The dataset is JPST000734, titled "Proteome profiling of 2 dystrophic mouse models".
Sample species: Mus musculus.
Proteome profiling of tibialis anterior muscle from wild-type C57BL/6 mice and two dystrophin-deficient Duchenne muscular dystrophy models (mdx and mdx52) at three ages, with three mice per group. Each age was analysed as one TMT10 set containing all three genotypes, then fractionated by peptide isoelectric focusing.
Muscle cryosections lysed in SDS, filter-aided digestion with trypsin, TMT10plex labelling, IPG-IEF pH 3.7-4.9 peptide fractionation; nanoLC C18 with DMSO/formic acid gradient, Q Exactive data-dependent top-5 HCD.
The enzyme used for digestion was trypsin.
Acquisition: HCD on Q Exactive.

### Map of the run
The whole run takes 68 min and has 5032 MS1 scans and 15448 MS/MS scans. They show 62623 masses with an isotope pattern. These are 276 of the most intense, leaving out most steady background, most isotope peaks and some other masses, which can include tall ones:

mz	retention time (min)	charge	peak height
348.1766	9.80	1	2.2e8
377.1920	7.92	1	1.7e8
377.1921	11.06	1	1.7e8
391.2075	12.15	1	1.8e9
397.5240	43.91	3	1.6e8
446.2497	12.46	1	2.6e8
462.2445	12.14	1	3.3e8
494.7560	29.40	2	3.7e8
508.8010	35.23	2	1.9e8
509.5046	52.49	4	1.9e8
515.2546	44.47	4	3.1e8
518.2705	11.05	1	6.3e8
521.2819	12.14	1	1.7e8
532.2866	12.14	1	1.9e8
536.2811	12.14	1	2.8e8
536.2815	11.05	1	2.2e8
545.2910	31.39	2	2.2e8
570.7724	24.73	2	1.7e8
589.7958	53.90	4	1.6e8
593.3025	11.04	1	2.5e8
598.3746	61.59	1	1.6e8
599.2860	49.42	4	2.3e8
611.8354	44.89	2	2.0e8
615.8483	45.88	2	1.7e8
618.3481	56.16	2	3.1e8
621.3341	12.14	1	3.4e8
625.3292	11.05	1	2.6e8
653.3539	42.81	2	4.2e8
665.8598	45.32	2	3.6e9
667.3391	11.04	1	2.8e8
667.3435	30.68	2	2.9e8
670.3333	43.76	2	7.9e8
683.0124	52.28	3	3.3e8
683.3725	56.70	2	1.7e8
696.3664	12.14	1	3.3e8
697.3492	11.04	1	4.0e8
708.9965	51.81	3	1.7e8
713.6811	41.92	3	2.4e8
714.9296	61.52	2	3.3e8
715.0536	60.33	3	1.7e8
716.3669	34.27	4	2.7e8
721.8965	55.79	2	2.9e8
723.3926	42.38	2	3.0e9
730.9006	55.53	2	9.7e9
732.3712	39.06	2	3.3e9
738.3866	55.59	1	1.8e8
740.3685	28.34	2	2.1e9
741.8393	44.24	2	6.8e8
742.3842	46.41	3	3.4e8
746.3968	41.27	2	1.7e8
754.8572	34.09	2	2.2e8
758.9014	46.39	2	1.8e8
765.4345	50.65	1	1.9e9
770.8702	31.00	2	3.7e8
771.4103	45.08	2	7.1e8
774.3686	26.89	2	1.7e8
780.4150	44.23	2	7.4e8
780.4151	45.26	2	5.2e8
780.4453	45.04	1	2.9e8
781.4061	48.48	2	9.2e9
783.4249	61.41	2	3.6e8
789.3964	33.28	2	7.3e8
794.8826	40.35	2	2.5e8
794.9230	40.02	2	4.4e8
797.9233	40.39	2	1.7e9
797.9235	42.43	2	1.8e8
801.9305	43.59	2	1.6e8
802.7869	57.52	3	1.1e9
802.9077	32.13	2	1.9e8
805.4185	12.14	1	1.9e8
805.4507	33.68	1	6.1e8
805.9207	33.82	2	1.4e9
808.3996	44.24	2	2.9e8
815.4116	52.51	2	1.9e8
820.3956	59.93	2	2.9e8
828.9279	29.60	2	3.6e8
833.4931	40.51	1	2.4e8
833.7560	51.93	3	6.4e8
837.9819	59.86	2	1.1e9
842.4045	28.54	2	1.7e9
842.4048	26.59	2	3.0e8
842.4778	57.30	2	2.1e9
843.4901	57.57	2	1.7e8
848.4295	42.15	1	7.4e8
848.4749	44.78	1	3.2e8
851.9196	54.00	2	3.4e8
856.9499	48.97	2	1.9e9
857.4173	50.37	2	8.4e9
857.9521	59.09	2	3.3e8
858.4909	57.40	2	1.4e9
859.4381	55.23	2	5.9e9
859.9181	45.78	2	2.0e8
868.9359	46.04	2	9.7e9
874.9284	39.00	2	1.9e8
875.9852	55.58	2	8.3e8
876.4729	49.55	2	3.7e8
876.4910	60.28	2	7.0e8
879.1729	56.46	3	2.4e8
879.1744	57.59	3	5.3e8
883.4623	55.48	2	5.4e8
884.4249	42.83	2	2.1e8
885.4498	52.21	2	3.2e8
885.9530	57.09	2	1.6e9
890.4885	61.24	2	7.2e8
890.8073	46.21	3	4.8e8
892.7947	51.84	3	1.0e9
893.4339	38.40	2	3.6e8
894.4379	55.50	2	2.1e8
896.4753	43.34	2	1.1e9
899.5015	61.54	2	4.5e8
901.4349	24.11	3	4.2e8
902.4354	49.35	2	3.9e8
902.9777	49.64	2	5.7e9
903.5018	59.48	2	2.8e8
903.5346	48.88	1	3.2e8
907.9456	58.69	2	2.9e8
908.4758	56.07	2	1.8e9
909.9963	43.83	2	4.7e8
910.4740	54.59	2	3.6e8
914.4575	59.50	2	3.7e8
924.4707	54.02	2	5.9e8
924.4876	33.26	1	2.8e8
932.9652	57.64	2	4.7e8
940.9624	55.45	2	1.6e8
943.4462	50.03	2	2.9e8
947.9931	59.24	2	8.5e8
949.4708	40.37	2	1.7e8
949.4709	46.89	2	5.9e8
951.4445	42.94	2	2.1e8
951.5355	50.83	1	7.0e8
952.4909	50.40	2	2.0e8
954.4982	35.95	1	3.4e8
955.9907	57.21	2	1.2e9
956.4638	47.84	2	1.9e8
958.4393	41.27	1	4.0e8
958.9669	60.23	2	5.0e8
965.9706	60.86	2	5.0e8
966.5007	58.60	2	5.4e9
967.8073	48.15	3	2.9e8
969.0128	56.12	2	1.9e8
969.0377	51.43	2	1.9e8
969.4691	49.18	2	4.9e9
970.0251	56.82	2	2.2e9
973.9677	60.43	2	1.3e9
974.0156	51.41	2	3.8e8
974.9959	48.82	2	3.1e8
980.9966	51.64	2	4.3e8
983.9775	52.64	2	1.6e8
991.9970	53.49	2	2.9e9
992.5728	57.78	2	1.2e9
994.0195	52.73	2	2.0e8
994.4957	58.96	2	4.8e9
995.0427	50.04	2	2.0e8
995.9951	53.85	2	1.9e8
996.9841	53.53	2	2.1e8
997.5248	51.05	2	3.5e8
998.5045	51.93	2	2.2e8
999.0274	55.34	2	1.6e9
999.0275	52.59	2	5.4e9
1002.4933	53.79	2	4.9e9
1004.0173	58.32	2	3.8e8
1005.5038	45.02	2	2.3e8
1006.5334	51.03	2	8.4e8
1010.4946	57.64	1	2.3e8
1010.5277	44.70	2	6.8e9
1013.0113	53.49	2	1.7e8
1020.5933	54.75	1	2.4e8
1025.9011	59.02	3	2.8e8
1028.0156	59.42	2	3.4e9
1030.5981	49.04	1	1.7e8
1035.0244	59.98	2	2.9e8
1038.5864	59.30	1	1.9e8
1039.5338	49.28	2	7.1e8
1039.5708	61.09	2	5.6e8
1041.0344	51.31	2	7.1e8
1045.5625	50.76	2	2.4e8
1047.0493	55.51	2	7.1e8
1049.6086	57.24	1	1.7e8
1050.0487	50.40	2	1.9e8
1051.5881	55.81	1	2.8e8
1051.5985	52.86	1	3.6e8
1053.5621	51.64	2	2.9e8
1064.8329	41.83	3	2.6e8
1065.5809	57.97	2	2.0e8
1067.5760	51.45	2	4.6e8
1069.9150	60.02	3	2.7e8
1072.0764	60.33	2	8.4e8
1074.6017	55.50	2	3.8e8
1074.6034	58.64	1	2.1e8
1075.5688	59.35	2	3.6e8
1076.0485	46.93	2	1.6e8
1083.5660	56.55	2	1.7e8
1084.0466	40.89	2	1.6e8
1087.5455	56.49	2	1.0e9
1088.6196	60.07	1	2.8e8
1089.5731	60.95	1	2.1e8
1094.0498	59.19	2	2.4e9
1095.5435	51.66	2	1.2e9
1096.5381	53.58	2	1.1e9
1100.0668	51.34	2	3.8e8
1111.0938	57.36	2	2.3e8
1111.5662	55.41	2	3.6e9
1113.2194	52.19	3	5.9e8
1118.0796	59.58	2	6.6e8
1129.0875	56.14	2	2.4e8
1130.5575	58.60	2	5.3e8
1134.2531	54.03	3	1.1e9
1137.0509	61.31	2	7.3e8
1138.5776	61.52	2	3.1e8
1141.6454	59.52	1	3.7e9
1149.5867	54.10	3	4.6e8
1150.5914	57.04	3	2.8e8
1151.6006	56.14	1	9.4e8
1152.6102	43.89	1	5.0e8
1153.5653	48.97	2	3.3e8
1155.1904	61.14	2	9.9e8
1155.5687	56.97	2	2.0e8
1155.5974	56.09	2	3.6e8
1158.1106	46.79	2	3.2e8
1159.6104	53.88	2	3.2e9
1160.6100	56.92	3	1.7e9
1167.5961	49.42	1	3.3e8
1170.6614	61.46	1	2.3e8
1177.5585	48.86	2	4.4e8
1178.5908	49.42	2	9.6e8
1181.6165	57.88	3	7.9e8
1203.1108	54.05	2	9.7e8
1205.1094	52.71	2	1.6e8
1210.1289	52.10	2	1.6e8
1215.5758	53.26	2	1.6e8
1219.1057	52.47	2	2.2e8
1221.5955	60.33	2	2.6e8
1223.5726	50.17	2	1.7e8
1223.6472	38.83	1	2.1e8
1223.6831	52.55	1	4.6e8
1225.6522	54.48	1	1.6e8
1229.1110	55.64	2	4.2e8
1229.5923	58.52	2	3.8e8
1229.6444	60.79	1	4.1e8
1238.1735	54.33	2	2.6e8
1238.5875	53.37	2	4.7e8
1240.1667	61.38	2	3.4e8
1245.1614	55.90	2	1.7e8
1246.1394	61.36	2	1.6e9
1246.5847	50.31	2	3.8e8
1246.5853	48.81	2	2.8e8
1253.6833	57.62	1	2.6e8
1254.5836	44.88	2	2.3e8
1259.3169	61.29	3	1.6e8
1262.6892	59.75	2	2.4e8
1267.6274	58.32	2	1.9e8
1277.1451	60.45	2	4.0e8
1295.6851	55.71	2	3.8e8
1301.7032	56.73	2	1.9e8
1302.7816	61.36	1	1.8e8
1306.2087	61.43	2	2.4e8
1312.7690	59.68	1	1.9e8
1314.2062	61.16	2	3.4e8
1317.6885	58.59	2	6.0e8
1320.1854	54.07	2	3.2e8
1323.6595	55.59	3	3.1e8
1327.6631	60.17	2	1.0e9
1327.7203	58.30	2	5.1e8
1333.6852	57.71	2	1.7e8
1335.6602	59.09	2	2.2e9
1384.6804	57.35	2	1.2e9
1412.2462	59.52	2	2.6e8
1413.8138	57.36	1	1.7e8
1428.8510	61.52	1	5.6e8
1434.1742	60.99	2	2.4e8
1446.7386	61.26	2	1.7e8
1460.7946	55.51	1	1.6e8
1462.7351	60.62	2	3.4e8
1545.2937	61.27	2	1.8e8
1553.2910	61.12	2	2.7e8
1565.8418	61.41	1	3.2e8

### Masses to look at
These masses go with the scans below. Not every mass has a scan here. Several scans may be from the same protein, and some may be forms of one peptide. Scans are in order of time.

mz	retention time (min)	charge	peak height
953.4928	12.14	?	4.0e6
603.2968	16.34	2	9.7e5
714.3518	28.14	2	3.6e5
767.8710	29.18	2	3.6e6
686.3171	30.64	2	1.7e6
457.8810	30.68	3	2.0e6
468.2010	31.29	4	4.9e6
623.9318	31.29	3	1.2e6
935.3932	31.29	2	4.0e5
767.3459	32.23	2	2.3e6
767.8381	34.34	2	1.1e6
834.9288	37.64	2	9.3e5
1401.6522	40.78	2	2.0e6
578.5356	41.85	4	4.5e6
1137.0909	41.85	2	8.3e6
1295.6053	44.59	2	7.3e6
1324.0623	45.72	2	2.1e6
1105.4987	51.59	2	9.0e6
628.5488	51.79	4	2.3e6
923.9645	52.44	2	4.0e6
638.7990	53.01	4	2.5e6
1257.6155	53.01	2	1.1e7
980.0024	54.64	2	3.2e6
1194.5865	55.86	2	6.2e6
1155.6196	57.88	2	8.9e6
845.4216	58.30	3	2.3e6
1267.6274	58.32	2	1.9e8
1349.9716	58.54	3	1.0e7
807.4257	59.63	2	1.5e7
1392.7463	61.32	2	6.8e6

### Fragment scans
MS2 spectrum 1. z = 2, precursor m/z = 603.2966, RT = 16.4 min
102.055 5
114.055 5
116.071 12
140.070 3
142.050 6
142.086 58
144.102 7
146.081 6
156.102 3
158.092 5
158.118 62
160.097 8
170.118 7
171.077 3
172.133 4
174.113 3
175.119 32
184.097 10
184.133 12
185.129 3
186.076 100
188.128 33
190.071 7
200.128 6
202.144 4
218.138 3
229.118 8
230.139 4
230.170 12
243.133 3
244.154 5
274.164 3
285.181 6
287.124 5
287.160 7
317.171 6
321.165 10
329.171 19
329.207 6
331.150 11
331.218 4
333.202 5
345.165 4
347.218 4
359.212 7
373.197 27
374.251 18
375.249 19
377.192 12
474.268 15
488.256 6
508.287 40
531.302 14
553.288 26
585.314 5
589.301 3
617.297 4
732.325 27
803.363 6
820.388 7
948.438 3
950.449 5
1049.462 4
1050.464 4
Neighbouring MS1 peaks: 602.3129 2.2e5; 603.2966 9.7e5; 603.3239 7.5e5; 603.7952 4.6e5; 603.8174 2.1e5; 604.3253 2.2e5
Candidates, best first:
* [TMT6plex]-EEEDAK[Succinyl]R - possible
Protein: Troponin T, fast skeletal muscle (Tnnt3, Q9QZ47), if the peptide is right
Annotated peaks:
  102.055 Imm-E
  158.092 y1-NH3
  175.119 y1
  230.170 intact tag
  331.218 a1
  359.212 b1
  474.268 y3
  488.256 b2
  617.297 b3
  732.325 b4
  803.363 b5

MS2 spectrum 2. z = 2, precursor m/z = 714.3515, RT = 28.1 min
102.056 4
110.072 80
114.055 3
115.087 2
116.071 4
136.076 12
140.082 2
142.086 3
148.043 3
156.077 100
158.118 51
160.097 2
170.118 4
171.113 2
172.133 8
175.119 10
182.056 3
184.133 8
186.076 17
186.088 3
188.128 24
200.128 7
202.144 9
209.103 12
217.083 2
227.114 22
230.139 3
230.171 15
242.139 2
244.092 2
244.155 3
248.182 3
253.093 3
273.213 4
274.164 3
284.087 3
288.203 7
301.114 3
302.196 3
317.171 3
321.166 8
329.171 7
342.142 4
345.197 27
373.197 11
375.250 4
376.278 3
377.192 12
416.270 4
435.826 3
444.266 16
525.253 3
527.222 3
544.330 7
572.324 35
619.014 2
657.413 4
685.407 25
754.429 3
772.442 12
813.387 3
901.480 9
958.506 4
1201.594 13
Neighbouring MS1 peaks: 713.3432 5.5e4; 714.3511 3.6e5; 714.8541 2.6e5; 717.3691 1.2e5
Candidates, best first:
* [TMT6plex]-DVQLSEGQDAH - confident
Protein: Obscurin (Obscn, A2AAJ9)
Annotated peaks:
  102.056 Imm-E
  110.072 Imm-H
  156.077 y1
  186.088 GQ internal
  209.103 y2-H2O
  217.083 SE internal
  227.114 y2
  230.171 intact tag
  244.092 QD internal
  301.114 GQD internal
  342.142 y3
  345.197 b1
  416.270 a2
  444.266 b2
  527.222 y5
  544.330 a3
  572.324 b3
  657.413 a4
  685.407 b4
  754.429 b5-H2O
  772.442 b5
  901.480 b6
  958.506 b7
  1201.594 b9

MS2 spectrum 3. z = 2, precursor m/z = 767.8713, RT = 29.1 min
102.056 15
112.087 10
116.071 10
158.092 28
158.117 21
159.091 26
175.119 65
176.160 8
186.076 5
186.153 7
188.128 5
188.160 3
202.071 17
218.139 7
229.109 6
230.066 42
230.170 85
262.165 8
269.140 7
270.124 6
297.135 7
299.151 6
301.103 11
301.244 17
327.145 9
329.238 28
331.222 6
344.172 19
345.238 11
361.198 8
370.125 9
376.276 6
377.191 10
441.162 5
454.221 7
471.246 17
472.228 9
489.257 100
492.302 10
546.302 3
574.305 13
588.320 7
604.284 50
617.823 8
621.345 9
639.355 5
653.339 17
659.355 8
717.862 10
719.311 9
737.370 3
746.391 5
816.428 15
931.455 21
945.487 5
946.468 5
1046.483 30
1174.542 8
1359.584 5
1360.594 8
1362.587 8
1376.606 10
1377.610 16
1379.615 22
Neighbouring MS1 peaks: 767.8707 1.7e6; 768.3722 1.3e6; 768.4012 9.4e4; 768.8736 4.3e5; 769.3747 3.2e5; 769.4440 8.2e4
Candidates, best first:
* [TMT6plex]-EASAK[Succinyl]DDQWR - probable
Protein: Myomesin-1 (Myom1, Q62234)
Annotated peaks:
  102.056 Imm-E
  112.087 Imm-R-NH3
  158.092 y1-NH3
  159.091 Imm-W
  175.119 y1
  230.170 intact tag
  344.172 y2-NH3
  361.198 y2
  471.246 y3-H2O
  472.228 y3-NH3
  489.257 y3
  588.320 b4
  604.284 y4
  719.311 y5
  816.428 b5
  931.455 b6
  1046.483 b7
  1174.542 b8

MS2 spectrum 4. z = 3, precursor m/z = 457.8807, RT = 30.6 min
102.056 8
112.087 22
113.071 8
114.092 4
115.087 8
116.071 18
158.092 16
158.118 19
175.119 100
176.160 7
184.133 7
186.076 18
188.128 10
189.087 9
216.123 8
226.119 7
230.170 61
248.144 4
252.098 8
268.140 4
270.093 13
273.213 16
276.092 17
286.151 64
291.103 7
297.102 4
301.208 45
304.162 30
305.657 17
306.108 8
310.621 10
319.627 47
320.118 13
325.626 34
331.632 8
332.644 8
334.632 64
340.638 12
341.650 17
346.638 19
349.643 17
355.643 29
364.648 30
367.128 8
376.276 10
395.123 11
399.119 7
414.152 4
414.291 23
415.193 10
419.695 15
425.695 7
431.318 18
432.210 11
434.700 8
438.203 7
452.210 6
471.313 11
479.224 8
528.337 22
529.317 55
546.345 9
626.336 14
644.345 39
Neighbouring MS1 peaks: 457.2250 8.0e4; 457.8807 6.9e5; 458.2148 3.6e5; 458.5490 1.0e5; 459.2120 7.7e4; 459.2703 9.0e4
Candidates, best first:
* [TMT6plex]-ALDDVSAEER with a calcium ion in place of two protons (+37.947 Da) (unlocalised) - probable
Protein: Obscurin (Obscn, A2AAJ9)
Annotated peaks:
  102.056 Imm-E
  112.087 Imm-R-NH3
  158.092 y1-NH3
  175.119 y1
  230.170 intact tag
  273.213 a1
  286.151 y2-H2O
  301.208 b1
  304.162 y2
  306.108 y5-H2O++
  320.118 y8+++
  355.643 y6-H2O++
  364.648 y6++
  414.291 b2
  452.210 p-NH3+++
  529.317 b3
  626.336 b4-H2O
  644.345 b4

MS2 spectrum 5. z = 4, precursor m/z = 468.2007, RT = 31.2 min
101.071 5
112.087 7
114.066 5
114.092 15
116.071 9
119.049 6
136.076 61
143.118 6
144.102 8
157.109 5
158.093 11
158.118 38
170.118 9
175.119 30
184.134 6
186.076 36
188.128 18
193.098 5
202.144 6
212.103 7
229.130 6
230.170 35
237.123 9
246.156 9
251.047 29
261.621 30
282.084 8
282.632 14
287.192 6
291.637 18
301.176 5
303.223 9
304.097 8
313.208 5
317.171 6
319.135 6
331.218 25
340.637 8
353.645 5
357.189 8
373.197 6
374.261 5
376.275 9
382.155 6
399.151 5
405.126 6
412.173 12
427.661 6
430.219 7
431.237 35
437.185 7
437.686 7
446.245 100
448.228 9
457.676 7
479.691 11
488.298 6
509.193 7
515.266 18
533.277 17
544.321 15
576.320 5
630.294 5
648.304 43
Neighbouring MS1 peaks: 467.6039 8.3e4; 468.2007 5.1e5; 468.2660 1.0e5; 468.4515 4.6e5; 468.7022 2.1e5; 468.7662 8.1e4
Candidates, best first:
* [TMT6plex]-TDSDTYTC[Carbamidomethyl]DIGQAR plus a calcium ion in place of two protons (+37.947 Da), site not determined - probable
Protein: Obscurin (Obscn, A2AAJ9)
Annotated peaks:
  101.071 Imm-Q
  112.087 Imm-R-NH3
  136.076 Imm-Y
  157.109 y1-H2O
  158.093 y1-NH3
  175.119 y1
  229.130 y2-NH3
  230.170 intact tag
  246.156 y2
  303.223 a1
  331.218 b1
  340.637 y6-NH3++
  357.189 y3-NH3
  431.237 y4
  446.245 b2
  479.691 y8++
  515.266 b3-H2O
  533.277 b3
  544.321 y5
  630.294 b4-H2O
  648.304 b4

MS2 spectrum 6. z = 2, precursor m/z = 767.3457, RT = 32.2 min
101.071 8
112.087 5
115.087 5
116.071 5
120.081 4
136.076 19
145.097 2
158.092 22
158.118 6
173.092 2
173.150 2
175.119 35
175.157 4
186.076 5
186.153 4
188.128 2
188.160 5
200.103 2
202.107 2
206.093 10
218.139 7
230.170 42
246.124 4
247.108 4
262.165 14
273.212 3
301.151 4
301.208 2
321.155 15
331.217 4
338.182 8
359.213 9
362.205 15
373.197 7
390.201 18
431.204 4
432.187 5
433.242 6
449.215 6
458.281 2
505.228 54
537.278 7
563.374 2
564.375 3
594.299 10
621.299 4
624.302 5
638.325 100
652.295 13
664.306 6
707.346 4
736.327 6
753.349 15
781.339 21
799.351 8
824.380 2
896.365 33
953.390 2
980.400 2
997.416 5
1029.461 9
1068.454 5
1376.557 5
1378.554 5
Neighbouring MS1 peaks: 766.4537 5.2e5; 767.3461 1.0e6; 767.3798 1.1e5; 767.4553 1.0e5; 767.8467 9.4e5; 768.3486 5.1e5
Candidates, best first:
* [TMT6plex]-C[Carbamidomethyl]DFEDTAQYR - confident
Protein: Myomesin-1 (Myom1, Q62234)
Annotated peaks:
  101.071 Imm-Q
  112.087 Imm-R-NH3
  120.081 Imm-F
  136.076 Imm-Y
  145.097 TA-CO internal
  158.092 y1-NH3
  173.092 TA internal
  175.119 y1
  200.103 AQ internal
  230.170 intact tag
  301.151 TAQ internal
  321.155 y2-NH3
  338.182 y2
  362.205 a1
  390.201 b1
  449.215 y3-NH3
  505.228 b2
  537.278 y4
  621.299 y5-NH3
  624.302 a3
  638.325 y5
  652.295 b3
  736.327 y6-NH3
  753.349 y6
  781.339 b4
  896.365 b5
  997.416 b6
  1029.461 y8
  1068.454 b7

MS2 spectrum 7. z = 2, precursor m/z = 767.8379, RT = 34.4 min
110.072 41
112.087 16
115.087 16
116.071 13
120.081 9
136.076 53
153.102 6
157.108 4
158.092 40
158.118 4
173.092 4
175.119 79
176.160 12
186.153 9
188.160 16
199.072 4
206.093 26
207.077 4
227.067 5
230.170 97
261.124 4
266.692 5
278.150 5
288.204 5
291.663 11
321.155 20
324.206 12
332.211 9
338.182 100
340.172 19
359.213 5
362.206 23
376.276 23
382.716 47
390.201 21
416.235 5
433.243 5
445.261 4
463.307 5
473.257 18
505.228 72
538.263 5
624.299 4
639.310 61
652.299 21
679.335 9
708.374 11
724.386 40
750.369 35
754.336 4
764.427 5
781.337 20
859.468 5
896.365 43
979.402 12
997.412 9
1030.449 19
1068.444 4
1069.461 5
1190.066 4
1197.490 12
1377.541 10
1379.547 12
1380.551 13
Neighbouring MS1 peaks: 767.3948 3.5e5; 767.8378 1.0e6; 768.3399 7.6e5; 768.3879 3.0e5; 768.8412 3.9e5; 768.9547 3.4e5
Compared with scan 6, this peptide measures about 0.98 Da heavier. The peaks in common include that scan's b2, b3, b4, b5, b6, b7, y1 and y2. Moved by the same mass: that scan's y4 to 538.263, y5 to 639.310, y6 to 754.336, y8 to 1030.449.
Candidates, best first:
* [TMT6plex]-C[Carbamidomethyl]DFEDTAQ[Deamidated]YR - confident
Protein: Myomesin-1 (Myom1, Q62234)
Annotated peaks:
  112.087 Imm-R-NH3
  120.081 Imm-F
  136.076 Imm-Y
  157.108 y1-H2O
  158.092 y1-NH3
  173.092 TA internal
  175.119 y1
  230.170 intact tag
  321.155 y2-NH3
  338.182 y2
  362.206 a1
  390.201 b1
  505.228 b2
  538.263 y4
  624.299 a3
  639.310 y5
  652.299 b3
  754.336 y6
  781.337 b4
  896.365 b5
  979.402 b6-H2O
  997.412 b6
  1030.449 y8
  1068.444 b7
  1197.490 b8

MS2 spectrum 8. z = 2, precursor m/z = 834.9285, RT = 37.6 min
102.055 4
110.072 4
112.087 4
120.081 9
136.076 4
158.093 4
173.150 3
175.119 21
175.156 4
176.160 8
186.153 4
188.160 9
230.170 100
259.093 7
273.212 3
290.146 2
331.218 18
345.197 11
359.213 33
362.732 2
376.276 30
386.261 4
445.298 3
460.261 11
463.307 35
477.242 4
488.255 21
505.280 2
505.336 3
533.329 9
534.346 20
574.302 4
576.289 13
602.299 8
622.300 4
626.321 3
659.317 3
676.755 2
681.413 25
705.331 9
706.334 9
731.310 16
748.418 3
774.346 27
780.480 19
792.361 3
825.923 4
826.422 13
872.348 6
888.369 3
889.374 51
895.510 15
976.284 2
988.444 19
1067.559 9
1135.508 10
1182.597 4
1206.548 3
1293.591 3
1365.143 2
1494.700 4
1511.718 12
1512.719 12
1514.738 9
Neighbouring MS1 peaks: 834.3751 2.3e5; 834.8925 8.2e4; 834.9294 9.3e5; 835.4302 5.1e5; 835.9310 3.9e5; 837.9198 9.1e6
Candidates, best first:
* [TMT6plex]-EENGDDVFASK[TMT6plex] - confident
Protein: CapZ-interacting protein (Rcsd1, Q3UZA1)
Annotated peaks:
  102.055 Imm-E
  120.081 Imm-F
  230.170 intact tag
  331.218 a1
  359.213 b1
  376.276 y1
  445.298 y2-H2O
  460.261 a2
  463.307 y2
  488.255 b2
  534.346 y3
  574.302 a3
  602.299 b3
  659.317 b4
  681.413 y4
  774.346 b5
  780.480 y5
  825.923 p-H2O++
  826.422 p-NH3++
  872.348 b6-NH3
  889.374 b6
  895.510 y6
  988.444 b7
  1067.559 y8
  1135.508 b8
  1206.548 b9
  1293.591 b10

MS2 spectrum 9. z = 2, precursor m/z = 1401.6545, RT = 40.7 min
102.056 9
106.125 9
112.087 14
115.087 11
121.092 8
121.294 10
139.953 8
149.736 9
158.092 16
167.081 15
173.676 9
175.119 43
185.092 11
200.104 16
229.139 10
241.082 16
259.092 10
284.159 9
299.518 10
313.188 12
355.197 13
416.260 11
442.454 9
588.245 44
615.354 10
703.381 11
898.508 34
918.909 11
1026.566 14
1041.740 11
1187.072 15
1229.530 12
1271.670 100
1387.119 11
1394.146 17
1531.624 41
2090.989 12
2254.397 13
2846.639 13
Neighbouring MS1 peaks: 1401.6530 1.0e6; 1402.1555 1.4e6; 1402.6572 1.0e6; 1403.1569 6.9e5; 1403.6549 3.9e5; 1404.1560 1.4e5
Candidates, best first:
* [Acetyl]-MEERPSETNSNVDSSAQPSVAQLAGR - probable
Protein: CapZ-interacting protein (Rcsd1, Q3UZA1)
Annotated peaks:
  102.056 Imm-E
  112.087 Imm-R-NH3
  158.092 y1-NH3
  167.081 PS-H2O internal
  175.119 y1
  185.092 PS internal
  200.104 AQ internal
  241.082 EE-H2O internal
  259.092 EE internal
  284.159 PSV internal
  313.188 AQL internal
  355.197 PSVA internal
  416.260 y4
  588.245 b4
  615.354 y6
  898.508 y9
  1026.566 y10
  1271.670 y13
  1531.624 b13

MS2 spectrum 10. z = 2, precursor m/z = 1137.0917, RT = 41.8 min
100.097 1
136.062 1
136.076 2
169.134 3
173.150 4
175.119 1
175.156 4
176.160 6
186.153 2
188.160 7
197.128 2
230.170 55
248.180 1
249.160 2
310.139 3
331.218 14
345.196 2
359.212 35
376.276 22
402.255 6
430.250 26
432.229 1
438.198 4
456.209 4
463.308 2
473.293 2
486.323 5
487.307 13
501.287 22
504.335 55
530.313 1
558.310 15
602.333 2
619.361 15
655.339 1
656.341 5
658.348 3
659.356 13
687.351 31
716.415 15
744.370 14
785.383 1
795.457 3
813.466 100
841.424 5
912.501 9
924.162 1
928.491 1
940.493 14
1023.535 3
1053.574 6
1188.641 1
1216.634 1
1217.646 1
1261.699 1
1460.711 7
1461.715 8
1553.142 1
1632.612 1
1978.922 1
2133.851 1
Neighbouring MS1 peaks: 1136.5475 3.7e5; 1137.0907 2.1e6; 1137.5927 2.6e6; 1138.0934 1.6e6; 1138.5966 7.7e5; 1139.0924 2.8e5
Candidates, best first:
* [TMT6plex]-EAAGEGPVLYEDPPDQK[TMT6plex] - confident
Protein: DNA repair nuclease/redox regulator APEX1 (Apex1, P28352)
Annotated peaks:
  136.076 Imm-Y
  169.134 PV-CO internal
  197.128 PV internal
  230.170 intact tag
  310.139 DPP internal
  331.218 a1
  359.212 b1
  376.276 y1
  402.255 a2
  430.250 b2
  438.198 PPDQ internal
  473.293 a3
  486.323 y2-H2O
  487.307 y2-NH3
  501.287 b3
  504.335 y2
  530.313 a4
  558.310 b4
  602.333 y3-NH3
  619.361 y3
  659.356 a5
  687.351 b5
  716.415 y4
  744.370 b6
  795.457 y5-H2O
  813.466 y5
  841.424 b7
  912.501 a8
  928.491 y6
  940.493 b8
  1053.574 b9
  1188.641 a10
  1216.634 b10
  1217.646 b10 iso1
  1460.711 b12
  1461.715 b12 iso1

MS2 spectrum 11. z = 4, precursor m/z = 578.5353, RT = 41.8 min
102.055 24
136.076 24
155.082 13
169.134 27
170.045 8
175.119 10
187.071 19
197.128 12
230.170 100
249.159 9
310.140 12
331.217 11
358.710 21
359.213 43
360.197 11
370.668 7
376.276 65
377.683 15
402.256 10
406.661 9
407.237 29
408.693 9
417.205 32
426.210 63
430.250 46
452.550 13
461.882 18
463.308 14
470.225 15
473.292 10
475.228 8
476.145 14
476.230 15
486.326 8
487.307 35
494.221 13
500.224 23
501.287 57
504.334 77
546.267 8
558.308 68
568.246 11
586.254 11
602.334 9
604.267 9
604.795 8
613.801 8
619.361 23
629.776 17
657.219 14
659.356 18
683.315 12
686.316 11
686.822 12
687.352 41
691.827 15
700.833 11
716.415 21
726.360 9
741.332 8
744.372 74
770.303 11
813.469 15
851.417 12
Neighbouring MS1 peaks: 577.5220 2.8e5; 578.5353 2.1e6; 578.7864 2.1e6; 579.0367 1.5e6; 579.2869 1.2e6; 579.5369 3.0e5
Against scan 10, this peptide measures about 37.94 Da heavier. Shared peaks include scan 10's b4, b5, b6, y1, y2, y3, y4 and y5.
Candidates, best first:
* [TMT6plex]-EAAGEGPVLYEDPPDQK[TMT6plex] plus a calcium ion in place of two protons (+37.947 Da), site not determined - probable
Protein: DNA repair nuclease/redox regulator APEX1 (Apex1, P28352)
Annotated peaks:
  102.055 Imm-E
  136.076 Imm-Y
  155.082 GP internal
  169.134 PV-CO internal
  187.071 GE internal
  197.128 PV internal
  230.170 intact tag
  310.140 PPD internal
  331.217 a1
  358.710 y4++
  359.213 b1
  376.276 y1
  402.256 a2
  407.237 y5++
  430.250 b2
  473.292 a3
  486.326 y2-H2O
  487.307 y2-NH3
  501.287 b3
  504.334 y2
  558.308 b4
  602.334 y3-NH3
  619.361 y3
  629.776 y8++
  659.356 a5
  686.316 y9++
  686.822 y9++ iso1
  687.352 b5
  716.415 y4
  726.360 b6-H2O
  744.372 b6
  813.469 y5

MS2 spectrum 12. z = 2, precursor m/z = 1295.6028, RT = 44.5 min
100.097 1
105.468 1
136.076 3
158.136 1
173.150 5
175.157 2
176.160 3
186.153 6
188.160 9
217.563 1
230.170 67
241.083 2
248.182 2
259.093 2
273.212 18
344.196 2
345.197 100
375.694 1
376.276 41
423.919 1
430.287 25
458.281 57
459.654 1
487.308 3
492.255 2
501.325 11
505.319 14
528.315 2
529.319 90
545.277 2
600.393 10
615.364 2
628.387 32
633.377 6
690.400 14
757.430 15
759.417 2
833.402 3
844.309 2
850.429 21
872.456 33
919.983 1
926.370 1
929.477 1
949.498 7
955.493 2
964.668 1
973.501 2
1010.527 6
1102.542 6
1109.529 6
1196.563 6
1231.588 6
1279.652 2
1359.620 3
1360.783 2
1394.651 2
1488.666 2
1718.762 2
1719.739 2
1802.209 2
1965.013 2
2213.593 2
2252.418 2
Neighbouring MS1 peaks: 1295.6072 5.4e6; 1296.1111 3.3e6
Candidates, best first:
* [TMT6plex]-DLAVEDTEEYSC[Carbamidomethyl]VC[Carbamidomethyl]GQEK[TMT6plex] - confident
Protein: Obscurin (Obscn, A2AAJ9)
Annotated peaks:
  136.076 Imm-Y
  230.170 intact tag
  241.083 EE-H2O internal
  259.093 EE internal
  345.197 b1
  376.276 y1
  430.287 a2
  458.281 b2
  487.308 y2-H2O
  501.325 a3
  505.319 y2
  529.319 b3
  600.393 a4
  615.364 y3-H2O
  628.387 b4
  633.377 y3
  690.400 y4
  757.430 b5
  833.402 y5-NH3
  850.429 y5
  872.456 b6
  949.498 y6
  955.493 b7-H2O
  973.501 b7
  1102.542 b8
  1109.529 y7
  1196.563 y8
  1231.588 b9
  1359.620 y9
  1394.651 b10
  1488.666 y10
  1718.762 y12

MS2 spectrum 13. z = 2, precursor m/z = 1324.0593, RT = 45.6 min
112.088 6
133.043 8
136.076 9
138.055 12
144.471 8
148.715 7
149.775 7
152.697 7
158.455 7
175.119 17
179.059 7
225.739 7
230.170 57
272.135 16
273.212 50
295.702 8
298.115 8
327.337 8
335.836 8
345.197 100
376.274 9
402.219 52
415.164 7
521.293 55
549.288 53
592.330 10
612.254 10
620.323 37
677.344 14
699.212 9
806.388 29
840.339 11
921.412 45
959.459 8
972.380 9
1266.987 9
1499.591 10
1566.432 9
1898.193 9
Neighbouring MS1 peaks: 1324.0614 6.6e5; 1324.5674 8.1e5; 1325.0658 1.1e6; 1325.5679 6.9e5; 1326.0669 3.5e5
Candidates, best first:
* [TMT6plex]-DGFAGEDC[Carbamidomethyl]NEPLC[Carbamidomethyl]LNNC[Carbamidomethyl]YNR - confident
Protein: Tenascin (Tnc, Q80YX1)
Annotated peaks:
  112.088 Imm-R-NH3
  133.043 Imm-C(cam)
  136.076 Imm-Y
  175.119 y1
  230.170 intact tag
  272.135 y2-NH3
  345.197 b1
  402.219 b2
  521.293 a3
  549.288 b3
  592.330 a4
  612.254 y4
  620.323 b4
  677.344 b5
  806.388 b6
  840.339 y6
  921.412 b7

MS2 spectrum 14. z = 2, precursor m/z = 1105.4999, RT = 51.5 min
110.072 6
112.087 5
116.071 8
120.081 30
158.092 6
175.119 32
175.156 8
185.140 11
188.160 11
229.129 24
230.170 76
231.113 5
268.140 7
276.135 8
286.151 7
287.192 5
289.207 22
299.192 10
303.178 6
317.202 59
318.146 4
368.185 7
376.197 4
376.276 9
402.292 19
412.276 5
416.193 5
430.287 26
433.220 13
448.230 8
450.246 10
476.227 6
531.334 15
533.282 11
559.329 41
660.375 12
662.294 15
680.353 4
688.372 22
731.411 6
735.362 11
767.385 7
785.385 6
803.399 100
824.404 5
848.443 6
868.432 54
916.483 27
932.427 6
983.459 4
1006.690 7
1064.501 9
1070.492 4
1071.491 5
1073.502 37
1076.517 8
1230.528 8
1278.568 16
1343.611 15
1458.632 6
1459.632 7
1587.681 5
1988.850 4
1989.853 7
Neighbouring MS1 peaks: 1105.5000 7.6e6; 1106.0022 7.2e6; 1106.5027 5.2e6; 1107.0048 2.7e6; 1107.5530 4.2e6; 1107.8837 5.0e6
Candidates, best first:
* [TMT6plex]-SLEEDIC[Carbamidomethyl]SDTSFM[Oxidation]FQR - confident
Protein: Annexin A4 (Anxa4, P97429)
Annotated peaks:
  112.087 Imm-R-NH3
  120.081 Imm-F
  158.092 y1-NH3
  175.119 y1
  230.170 intact tag
  276.135 FQ internal
  286.151 y2-NH3
  289.207 a1
  303.178 y2
  317.202 b1
  402.292 a2
  412.276 b2-H2O
  430.287 b2
  433.220 y3-NH3
  450.246 y3
  531.334 a3
  533.282 y4-CH4SO
  559.329 b3
  660.375 a4
  680.353 y5-CH4SO
  688.372 b4
  767.385 y6-CH4SO
  785.385 b5-H2O
  803.399 b5
  868.432 y7-CH4SO
  916.483 b6
  932.427 y7
  983.459 y8-CH4SO
  1070.492 y9-CH4SO
  1071.491 y9-CH4SO iso1
  1073.502 p-CH4SO++
  1076.517 b7
  1230.528 y10-CH4SO
  1278.568 b9
  1343.611 y11-CH4SO
  1458.632 y12-CH4SO
  1459.632 y12-CH4SO iso1
  1587.681 y13-CH4SO

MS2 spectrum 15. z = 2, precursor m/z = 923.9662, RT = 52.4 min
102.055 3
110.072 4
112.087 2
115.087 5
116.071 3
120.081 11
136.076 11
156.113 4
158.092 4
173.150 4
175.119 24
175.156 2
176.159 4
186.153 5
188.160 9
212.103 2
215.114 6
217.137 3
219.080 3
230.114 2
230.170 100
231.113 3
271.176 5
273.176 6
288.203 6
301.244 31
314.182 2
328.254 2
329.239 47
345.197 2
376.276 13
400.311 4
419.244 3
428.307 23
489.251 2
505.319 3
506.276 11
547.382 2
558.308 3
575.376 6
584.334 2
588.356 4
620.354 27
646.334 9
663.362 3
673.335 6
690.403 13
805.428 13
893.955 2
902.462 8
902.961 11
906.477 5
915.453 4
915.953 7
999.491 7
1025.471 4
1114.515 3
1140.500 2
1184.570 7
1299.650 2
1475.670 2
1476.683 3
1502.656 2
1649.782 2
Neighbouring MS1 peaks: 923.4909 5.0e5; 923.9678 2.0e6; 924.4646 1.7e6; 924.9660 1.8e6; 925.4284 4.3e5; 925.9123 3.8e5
Candidates, best first:
* [TMT6plex]-VVFDDTYDRSMLR as its M+1 isotope - probable
Protein: Carbonic anhydrase 3 (Ca3, P16015)
Annotated peaks:
  112.087 Imm-R-NH3
  120.081 Imm-F
  136.076 Imm-Y
  158.092 y1-NH3
  175.119 y1
  219.080 SM internal
  230.170 intact tag
  271.176 y2-NH3
  288.203 y2
  301.244 a1
  329.239 b1
  400.311 a2
  419.244 y3
  428.307 b2
  489.251 y4-NH3
  506.276 y4
  547.382 a3
  575.376 b3
  690.403 b4
  805.428 b5
  906.477 b6
  1184.570 b8

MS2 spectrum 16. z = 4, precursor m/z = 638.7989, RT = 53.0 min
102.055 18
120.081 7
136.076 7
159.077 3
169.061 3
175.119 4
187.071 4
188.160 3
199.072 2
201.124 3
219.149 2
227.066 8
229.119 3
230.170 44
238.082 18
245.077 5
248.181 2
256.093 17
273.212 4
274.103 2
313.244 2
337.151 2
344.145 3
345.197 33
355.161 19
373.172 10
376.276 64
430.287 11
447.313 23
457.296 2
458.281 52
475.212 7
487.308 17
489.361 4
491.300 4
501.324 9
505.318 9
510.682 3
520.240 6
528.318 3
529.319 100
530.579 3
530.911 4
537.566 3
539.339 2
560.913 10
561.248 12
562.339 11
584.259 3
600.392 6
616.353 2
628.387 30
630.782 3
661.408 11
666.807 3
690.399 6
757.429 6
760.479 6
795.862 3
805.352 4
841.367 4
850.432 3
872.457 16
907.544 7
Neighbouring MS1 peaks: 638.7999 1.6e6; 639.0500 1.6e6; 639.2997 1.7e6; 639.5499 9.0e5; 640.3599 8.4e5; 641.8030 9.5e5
Candidates, best first:
* [TMT6plex]-DLAVEDAGEYLC[Carbamidomethyl]VC[Carbamidomethyl]GQEK[TMT6plex] plus a calcium ion in place of two protons (+37.947 Da), site not determined - probable
Protein: Obscurin (Obscn, A2AAJ9)
Annotated peaks:
  102.055 Imm-E
  136.076 Imm-Y
  159.077 DA-CO internal
  187.071 DA internal
  201.124 VE-CO internal
  227.066 ED-H2O internal
  229.119 VE internal
  230.170 intact tag
  245.077 ED internal
  344.145 VED internal
  345.197 b1
  376.276 y1
  430.287 a2
  458.281 b2
  487.308 y2-H2O
  501.324 a3
  505.318 y2
  529.319 b3
  600.392 a4
  616.353 y3-NH3
  628.387 b4
  690.399 y4
  757.429 b5
  805.352 y11++
  850.432 y5
  872.457 b6

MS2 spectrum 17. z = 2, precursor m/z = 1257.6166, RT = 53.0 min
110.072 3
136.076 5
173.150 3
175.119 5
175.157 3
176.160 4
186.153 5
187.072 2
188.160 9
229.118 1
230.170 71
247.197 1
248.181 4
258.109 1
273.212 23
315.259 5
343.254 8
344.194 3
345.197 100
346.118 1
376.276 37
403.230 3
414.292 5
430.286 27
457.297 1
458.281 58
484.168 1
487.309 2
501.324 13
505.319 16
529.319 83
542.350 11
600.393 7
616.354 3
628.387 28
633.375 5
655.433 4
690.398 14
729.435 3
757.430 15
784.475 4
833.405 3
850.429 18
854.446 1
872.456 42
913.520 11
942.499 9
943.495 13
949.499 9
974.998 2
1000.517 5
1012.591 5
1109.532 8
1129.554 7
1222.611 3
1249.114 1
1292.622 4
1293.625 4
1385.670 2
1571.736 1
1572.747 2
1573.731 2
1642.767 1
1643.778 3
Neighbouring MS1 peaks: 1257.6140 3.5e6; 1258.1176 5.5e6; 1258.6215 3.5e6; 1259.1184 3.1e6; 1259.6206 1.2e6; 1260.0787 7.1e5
Against scan 16, this peptide measures about 37.95 Da lighter. Recurring here: scan 16's b3, b4, b5, b6, y1, y2, y4 and y5.
Candidates, best first:
* [TMT6plex]-DLAVEDAGEYLC[Carbamidomethyl]VC[Carbamidomethyl]GQEK[TMT6plex] - confident
Protein: Obscurin (Obscn, A2AAJ9)
Annotated peaks:
  136.076 Imm-Y
  187.072 DA internal
  229.118 VE internal
  230.170 intact tag
  258.109 QE internal
  345.197 b1
  346.118 C[Carbamidomethyl]GQ internal
  376.276 y1
  430.286 a2
  458.281 b2
  487.309 y2-H2O
  501.324 a3
  505.319 y2
  529.319 b3
  600.393 a4
  616.354 y3-NH3
  628.387 b4
  633.375 y3
  690.398 y4
  729.435 a5
  757.430 b5
  833.405 y5-NH3
  850.429 y5
  854.446 b6-H2O
  872.456 b6
  943.495 b7
  949.499 y6
  1000.517 b8
  1109.532 y7
  1129.554 b9
  1222.611 y8
  1249.114 p-NH3++
  1292.622 b10
  1293.625 b10 iso1
  1385.670 y9
  1571.736 y11
  1572.747 y11 iso1
  1642.767 y12

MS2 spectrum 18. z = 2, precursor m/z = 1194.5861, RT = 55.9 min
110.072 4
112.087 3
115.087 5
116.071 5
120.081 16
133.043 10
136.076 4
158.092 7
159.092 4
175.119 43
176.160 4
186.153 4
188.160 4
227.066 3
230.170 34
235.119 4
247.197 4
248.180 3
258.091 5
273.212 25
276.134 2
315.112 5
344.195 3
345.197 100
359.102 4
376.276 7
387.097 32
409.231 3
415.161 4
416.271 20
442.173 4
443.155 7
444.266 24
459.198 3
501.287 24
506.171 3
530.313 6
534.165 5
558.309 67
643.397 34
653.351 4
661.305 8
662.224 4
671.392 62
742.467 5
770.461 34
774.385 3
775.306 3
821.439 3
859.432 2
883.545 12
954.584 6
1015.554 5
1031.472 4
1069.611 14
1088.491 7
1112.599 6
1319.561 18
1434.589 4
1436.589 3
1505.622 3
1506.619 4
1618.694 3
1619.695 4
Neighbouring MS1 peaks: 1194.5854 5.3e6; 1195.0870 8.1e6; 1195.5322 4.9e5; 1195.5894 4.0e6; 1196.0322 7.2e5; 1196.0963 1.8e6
Candidates, best first:
* [TMT6plex]-DVGGIVLAN[Deamidated]AC[Carbamidomethyl]GPC[Carbamidomethyl]IGQWDR - confident
Protein: Aconitate hydratase, mitochondrial (Aco2, Q99KI0)
Annotated peaks:
  112.087 Imm-R-NH3
  133.043 Imm-C(cam)
  158.092 y1-NH3
  159.092 Imm-W
  175.119 y1
  230.170 intact tag
  258.091 PC[Carbamidomethyl] internal
  315.112 C[Carbamidomethyl]GP internal
  345.197 b1
  416.271 a2
  444.266 b2
  459.198 y3-NH3
  501.287 b3
  530.313 a4
  558.309 b4
  643.397 a5
  661.305 y5
  671.392 b5
  742.467 a6
  770.461 b6
  774.385 y6
  883.545 b7
  954.584 b8
  1031.472 y8
  1069.611 b9
  1088.491 y9
  1319.561 y11
  1434.589 y12
  1505.622 y13
  1506.619 y13 iso1

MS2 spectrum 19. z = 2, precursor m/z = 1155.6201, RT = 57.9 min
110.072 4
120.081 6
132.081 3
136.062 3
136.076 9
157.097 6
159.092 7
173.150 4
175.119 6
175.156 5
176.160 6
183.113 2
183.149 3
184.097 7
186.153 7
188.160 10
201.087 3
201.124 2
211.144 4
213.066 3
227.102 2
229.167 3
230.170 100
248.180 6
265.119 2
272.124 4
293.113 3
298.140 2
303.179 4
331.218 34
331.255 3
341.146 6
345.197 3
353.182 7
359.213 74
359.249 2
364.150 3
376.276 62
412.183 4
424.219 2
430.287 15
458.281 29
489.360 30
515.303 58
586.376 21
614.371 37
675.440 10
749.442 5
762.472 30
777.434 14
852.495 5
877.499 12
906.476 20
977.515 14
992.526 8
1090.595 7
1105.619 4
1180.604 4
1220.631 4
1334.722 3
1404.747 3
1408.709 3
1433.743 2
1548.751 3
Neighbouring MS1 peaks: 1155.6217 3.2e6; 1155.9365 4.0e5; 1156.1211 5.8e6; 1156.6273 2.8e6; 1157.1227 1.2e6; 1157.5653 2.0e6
Candidates, best first:
* [TMT6plex]-EVGVYEALK[Succinyl]DDSWLK[TMT6plex] - probable
Protein: Malate dehydrogenase, cytoplasmic (Mdh1, P14152)
Annotated peaks:
  136.076 Imm-Y
  157.097 VG internal
  159.092 Imm-W
  201.087 EA internal
  230.170 intact tag
  265.119 YE-CO internal
  293.113 YE internal
  331.218 a1
  359.213 b1
  359.249 y1-NH3
  364.150 YEA internal
  376.276 y1
  430.287 a2
  458.281 b2
  489.360 y2
  515.303 b3
  586.376 a4
  614.371 b4
  675.440 y3
  749.442 a5
  762.472 y4
  777.434 b5
  877.499 y5
  906.476 b6
  977.515 b7
  992.526 y6
  1090.595 b8
  1220.631 y7
  1404.747 y9
  1433.743 b10
  1548.751 b11

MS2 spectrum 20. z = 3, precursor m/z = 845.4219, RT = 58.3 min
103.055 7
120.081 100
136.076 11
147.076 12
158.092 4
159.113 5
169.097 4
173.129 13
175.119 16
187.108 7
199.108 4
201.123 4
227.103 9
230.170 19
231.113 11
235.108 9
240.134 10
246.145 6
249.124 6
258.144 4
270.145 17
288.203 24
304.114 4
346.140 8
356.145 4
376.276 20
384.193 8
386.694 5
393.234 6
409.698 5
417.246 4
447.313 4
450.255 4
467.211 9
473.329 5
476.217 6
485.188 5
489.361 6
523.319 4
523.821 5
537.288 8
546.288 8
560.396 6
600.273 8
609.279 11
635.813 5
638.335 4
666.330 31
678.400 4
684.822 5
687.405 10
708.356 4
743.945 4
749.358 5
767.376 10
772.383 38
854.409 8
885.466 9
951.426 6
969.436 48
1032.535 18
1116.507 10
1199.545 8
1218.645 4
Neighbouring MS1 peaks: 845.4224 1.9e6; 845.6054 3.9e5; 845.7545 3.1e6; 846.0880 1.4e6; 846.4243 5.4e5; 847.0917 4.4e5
Candidates, best first:
* [TMT6plex]-YGSETSDFTVSVFIPEEELR - confident
Protein: Myomesin-1 (Myom1, Q62234)
Annotated peaks:
  120.081 Imm-F
  136.076 Imm-Y
  158.092 y1-NH3
  159.113 VS-CO internal
  169.097 VS-H2O internal
  173.129 TV-CO internal
  175.119 y1
  187.108 VS internal
  199.108 PE-CO internal
  201.123 TV internal
  227.103 PE internal
  230.170 intact tag
  231.113 FT-H2O internal
  249.124 FT internal
  288.203 y2
  304.114 TSD internal
  356.145 PEE internal
  386.694 y6++
  393.234 b1
  417.246 y3
  450.255 b2
  485.188 PEEE internal
  537.288 b3
  546.288 y4
  638.335 a4
  666.330 b4
  767.376 b5
  772.383 y6
  854.409 b6
  885.466 y7
  951.426 b7-H2O
  969.436 b7
  1032.535 y8
  1116.507 b8
  1199.545 b9-H2O
  1218.645 y10

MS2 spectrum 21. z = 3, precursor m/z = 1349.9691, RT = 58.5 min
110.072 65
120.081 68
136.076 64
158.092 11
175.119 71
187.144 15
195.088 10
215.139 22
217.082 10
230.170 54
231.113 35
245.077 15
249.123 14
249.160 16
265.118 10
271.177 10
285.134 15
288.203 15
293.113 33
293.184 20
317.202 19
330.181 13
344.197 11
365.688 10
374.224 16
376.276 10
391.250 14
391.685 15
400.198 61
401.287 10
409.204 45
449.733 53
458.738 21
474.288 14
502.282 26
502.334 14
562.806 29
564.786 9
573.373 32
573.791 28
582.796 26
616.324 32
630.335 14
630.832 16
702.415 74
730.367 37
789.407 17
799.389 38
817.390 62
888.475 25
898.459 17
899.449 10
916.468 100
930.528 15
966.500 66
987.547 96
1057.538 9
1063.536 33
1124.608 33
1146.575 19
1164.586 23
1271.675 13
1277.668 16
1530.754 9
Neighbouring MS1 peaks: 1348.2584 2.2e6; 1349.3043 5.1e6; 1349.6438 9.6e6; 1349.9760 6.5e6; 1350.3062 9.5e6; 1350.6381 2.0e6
Candidates, best first:
* [TMT6plex]-SGQNNSVFTLYELTSGEDTEDEEFHGLDEATLLR as its M+2 isotope - confident
Protein: Vacuolar protein-sorting-associated protein 25 (Vps25, Q9CQ80)
Annotated peaks:
  110.072 Imm-H
  120.081 Imm-F
  136.076 Imm-Y
  158.092 y1-NH3
  175.119 y1
  187.144 TL-CO internal
  195.088 HG internal
  215.139 TL internal
  217.082 DT internal
  230.170 intact tag
  231.113 FT-H2O internal
  245.077 ED internal
  249.123 FT internal
  265.118 YE-CO internal
  271.177 y2-NH3
  285.134 FH internal
  288.203 y2
  293.113 YE internal
  317.202 b1
  374.224 b2
  401.287 y3
  474.288 a3
  502.282 b3
  502.334 y4
  562.806 y10++
  573.373 y5
  616.324 b4
  702.415 y6
  730.367 b5
  799.389 b6-H2O
  888.475 a7
  898.459 b7-H2O
  899.449 b7-NH3
  916.468 b7
  930.528 y8
  987.547 y9
  1063.536 b8
  1124.608 y10
  1146.575 b9-H2O
  1164.586 b9
  1271.675 y11
  1277.668 b10

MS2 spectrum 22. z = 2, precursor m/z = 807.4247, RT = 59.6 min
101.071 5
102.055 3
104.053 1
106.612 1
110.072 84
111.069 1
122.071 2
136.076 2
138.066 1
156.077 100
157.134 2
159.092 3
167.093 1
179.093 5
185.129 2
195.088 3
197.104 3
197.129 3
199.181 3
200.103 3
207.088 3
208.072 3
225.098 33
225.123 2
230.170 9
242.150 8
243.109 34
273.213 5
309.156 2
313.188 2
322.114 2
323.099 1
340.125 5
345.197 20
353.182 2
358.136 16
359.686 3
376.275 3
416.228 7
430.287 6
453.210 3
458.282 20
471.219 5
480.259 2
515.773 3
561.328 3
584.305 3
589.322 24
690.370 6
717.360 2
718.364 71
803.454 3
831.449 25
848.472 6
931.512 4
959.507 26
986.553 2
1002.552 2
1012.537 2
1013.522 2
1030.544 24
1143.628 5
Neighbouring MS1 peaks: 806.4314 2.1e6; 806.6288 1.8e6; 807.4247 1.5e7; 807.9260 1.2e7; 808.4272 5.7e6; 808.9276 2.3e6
Candidates, best first:
* [TMT6plex]-DLMELQALIDSH - confident
Protein: Troponin T, fast skeletal muscle (Tnnt3, Q9QZ47)
Annotated peaks:
  101.071 Imm-Q
  102.055 Imm-E
  104.053 Imm-M
  110.072 Imm-H
  138.066 y1-H2O
  156.077 y1
  157.134 AL-CO internal
  185.129 AL internal
  200.103 QA internal
  225.098 y2-H2O
  230.170 intact tag
  242.150 LQ internal
  243.109 y2
  313.188 LQA internal
  340.125 y3-H2O
  345.197 b1
  358.136 y3
  430.287 a2
  453.210 y4-H2O
  458.282 b2
  471.219 y4
  561.328 a3
  584.305 y5
  589.322 b3
  690.370 a4
  718.364 b4
  803.454 a5
  831.449 b5
  931.512 a6
  959.507 b6
  1002.552 a7
  1012.537 b7-H2O
  1013.522 b7-NH3
  1030.544 b7
  1143.628 b8

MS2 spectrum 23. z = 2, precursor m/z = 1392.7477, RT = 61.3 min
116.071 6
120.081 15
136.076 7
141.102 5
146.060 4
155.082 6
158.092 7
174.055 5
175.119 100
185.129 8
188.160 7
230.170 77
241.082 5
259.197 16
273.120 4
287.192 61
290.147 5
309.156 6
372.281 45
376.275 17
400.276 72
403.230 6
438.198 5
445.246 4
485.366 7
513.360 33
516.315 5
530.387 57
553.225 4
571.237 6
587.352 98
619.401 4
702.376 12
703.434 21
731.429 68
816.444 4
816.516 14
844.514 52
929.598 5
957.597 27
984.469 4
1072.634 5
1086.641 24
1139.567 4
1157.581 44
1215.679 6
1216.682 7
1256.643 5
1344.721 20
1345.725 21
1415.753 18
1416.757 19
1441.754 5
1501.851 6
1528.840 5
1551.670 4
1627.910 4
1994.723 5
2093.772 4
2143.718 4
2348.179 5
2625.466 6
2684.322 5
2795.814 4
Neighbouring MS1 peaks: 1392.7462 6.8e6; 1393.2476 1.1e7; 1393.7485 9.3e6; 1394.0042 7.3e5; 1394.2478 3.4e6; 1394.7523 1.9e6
Candidates, best first:
* [TMT6plex]-GLLW[Dioxidation]LLEEEALVPGATEDALLDR - probable
Protein: Unconventional myosin-XVIIIa (Myo18a, Q9JMH9)
Annotated peaks:
  155.082 PG internal
  158.092 y1-NH3
  175.119 y1
  185.129 AL internal
  230.170 intact tag
  259.197 a1
  273.120 y2-NH3
  287.192 b1
  290.147 y2
  372.281 a2
  400.276 b2
  403.230 y3
  445.246 LLW[Dioxidation] internal
  485.366 a3
  513.360 b3
  516.315 y4
  571.237 PGATED internal
  587.352 y5
  702.376 y6
  703.434 a4
  731.429 b4
  816.516 a5
  844.514 b5
  929.598 a6
  957.597 b6
  1086.641 b7
  1139.567 y11-H2O
  1157.581 y11
  1215.679 b8
  1216.682 b8 iso1
  1256.643 y12
  1344.721 b9
  1345.725 b9 iso1
  1415.753 b10
  1416.757 b10 iso1
  1528.840 b11
  1627.910 b12

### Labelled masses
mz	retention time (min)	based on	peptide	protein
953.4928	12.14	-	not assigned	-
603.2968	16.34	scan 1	[TMT6plex]-EEEDAK[Succinyl]R (only a guess)	Tnnt3, if the peptide is right
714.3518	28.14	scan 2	[TMT6plex]-DVQLSEGQDAH	Obscn
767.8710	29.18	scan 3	[TMT6plex]-EASAK[Succinyl]DDQWR	Myom1
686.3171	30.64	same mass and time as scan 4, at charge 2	[TMT6plex]-ALDDVSAEER with a calcium ion in place of two protons (+37.947 Da) (unlocalised)	Obscn
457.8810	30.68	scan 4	[TMT6plex]-ALDDVSAEER with a calcium ion in place of two protons (+37.947 Da); the site is not settled	Obscn
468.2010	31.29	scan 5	[TMT6plex]-TDSDTYTC[Carbamidomethyl]DIGQAR, carrying a calcium ion in place of two protons (+37.947 Da) at an undetermined site	Obscn
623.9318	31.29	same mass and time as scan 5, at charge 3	[TMT6plex]-TDSDTYTC[Carbamidomethyl]DIGQAR + a calcium ion in place of two protons (+37.947 Da) (site open)	Obscn
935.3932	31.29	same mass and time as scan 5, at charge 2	[TMT6plex]-TDSDTYTC[Carbamidomethyl]DIGQAR with a calcium ion in place of two protons (+37.947 Da); the site is not settled	Obscn
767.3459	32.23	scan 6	[TMT6plex]-C[Carbamidomethyl]DFEDTAQYR	Myom1
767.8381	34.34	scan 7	[TMT6plex]-C[Carbamidomethyl]DFEDTAQ[Deamidated]YR	Myom1
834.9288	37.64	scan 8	[TMT6plex]-EENGDDVFASK[TMT6plex]	Rcsd1
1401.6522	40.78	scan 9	[Acetyl]-MEERPSETNSNVDSSAQPSVAQLAGR	Rcsd1
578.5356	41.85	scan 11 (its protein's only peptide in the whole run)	[TMT6plex]-EAAGEGPVLYEDPPDQK[TMT6plex] and a calcium ion in place of two protons (+37.947 Da), position not fixed by the fragments	Apex1 (rests on one peptide)
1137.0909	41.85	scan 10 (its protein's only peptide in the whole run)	[TMT6plex]-EAAGEGPVLYEDPPDQK[TMT6plex]	Apex1 (rests on one peptide)
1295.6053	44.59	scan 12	[TMT6plex]-DLAVEDTEEYSC[Carbamidomethyl]VC[Carbamidomethyl]GQEK[TMT6plex]	Obscn
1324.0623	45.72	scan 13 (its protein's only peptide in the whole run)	[TMT6plex]-DGFAGEDC[Carbamidomethyl]NEPLC[Carbamidomethyl]LNNC[Carbamidomethyl]YNR	Tnc (rests on one peptide)
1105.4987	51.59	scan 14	[TMT6plex]-SLEEDIC[Carbamidomethyl]SDTSFM[Oxidation]FQR	Anxa4
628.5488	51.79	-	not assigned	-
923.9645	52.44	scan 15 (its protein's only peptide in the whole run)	[TMT6plex]-VVFDDTYDRSMLR as its M+1 isotope	Ca3 (rests on one peptide)
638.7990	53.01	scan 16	[TMT6plex]-DLAVEDAGEYLC[Carbamidomethyl]VC[Carbamidomethyl]GQEK[TMT6plex], carrying a calcium ion in place of two protons (+37.947 Da) at an undetermined site	Obscn
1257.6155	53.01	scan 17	[TMT6plex]-DLAVEDAGEYLC[Carbamidomethyl]VC[Carbamidomethyl]GQEK[TMT6plex]	Obscn
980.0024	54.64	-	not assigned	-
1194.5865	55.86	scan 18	[TMT6plex]-DVGGIVLAN[Deamidated]AC[Carbamidomethyl]GPC[Carbamidomethyl]IGQWDR	Aco2
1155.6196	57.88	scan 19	[TMT6plex]-EVGVYEALK[Succinyl]DDSWLK[TMT6plex]	Mdh1
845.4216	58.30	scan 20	[TMT6plex]-YGSETSDFTVSVFIPEEELR	Myom1
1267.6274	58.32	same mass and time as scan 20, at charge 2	[TMT6plex]-YGSETSDFTVSVFIPEEELR	Myom1
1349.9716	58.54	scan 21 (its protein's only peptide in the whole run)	[TMT6plex]-SGQNNSVFTLYELTSGEDTEDEEFHGLDEATLLR as its M+2 isotope	Vps25 (rests on one peptide)
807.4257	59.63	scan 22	[TMT6plex]-DLMELQALIDSH	Tnnt3
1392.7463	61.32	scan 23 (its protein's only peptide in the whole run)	[TMT6plex]-GLLW[Dioxidation]LLEEEALVPGATEDALLDR	Myo18a (rests on one peptide)

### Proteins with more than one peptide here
- Scans 2, 4, 5, 12, 16 and 17: 5 peptides of Obscurin (Obscn, A2AAJ9). These scans cover residues 3084-3093, 3412-3425, 4542-4559, 4718-4735 and 5204-5214 of its 8886 residues.
- Scans 3, 6, 7 and 20: 3 peptides of Myomesin-1 (Myom1, Q62234). These scans cover residues 323-332, 1061-1070 and 1634-1653 of its 1667 residues.
- Scans 8 and 9: 2 peptides of CapZ-interacting protein (Rcsd1, Q3UZA1). These scans cover residues 1-26 and 200-210 of its 412 residues.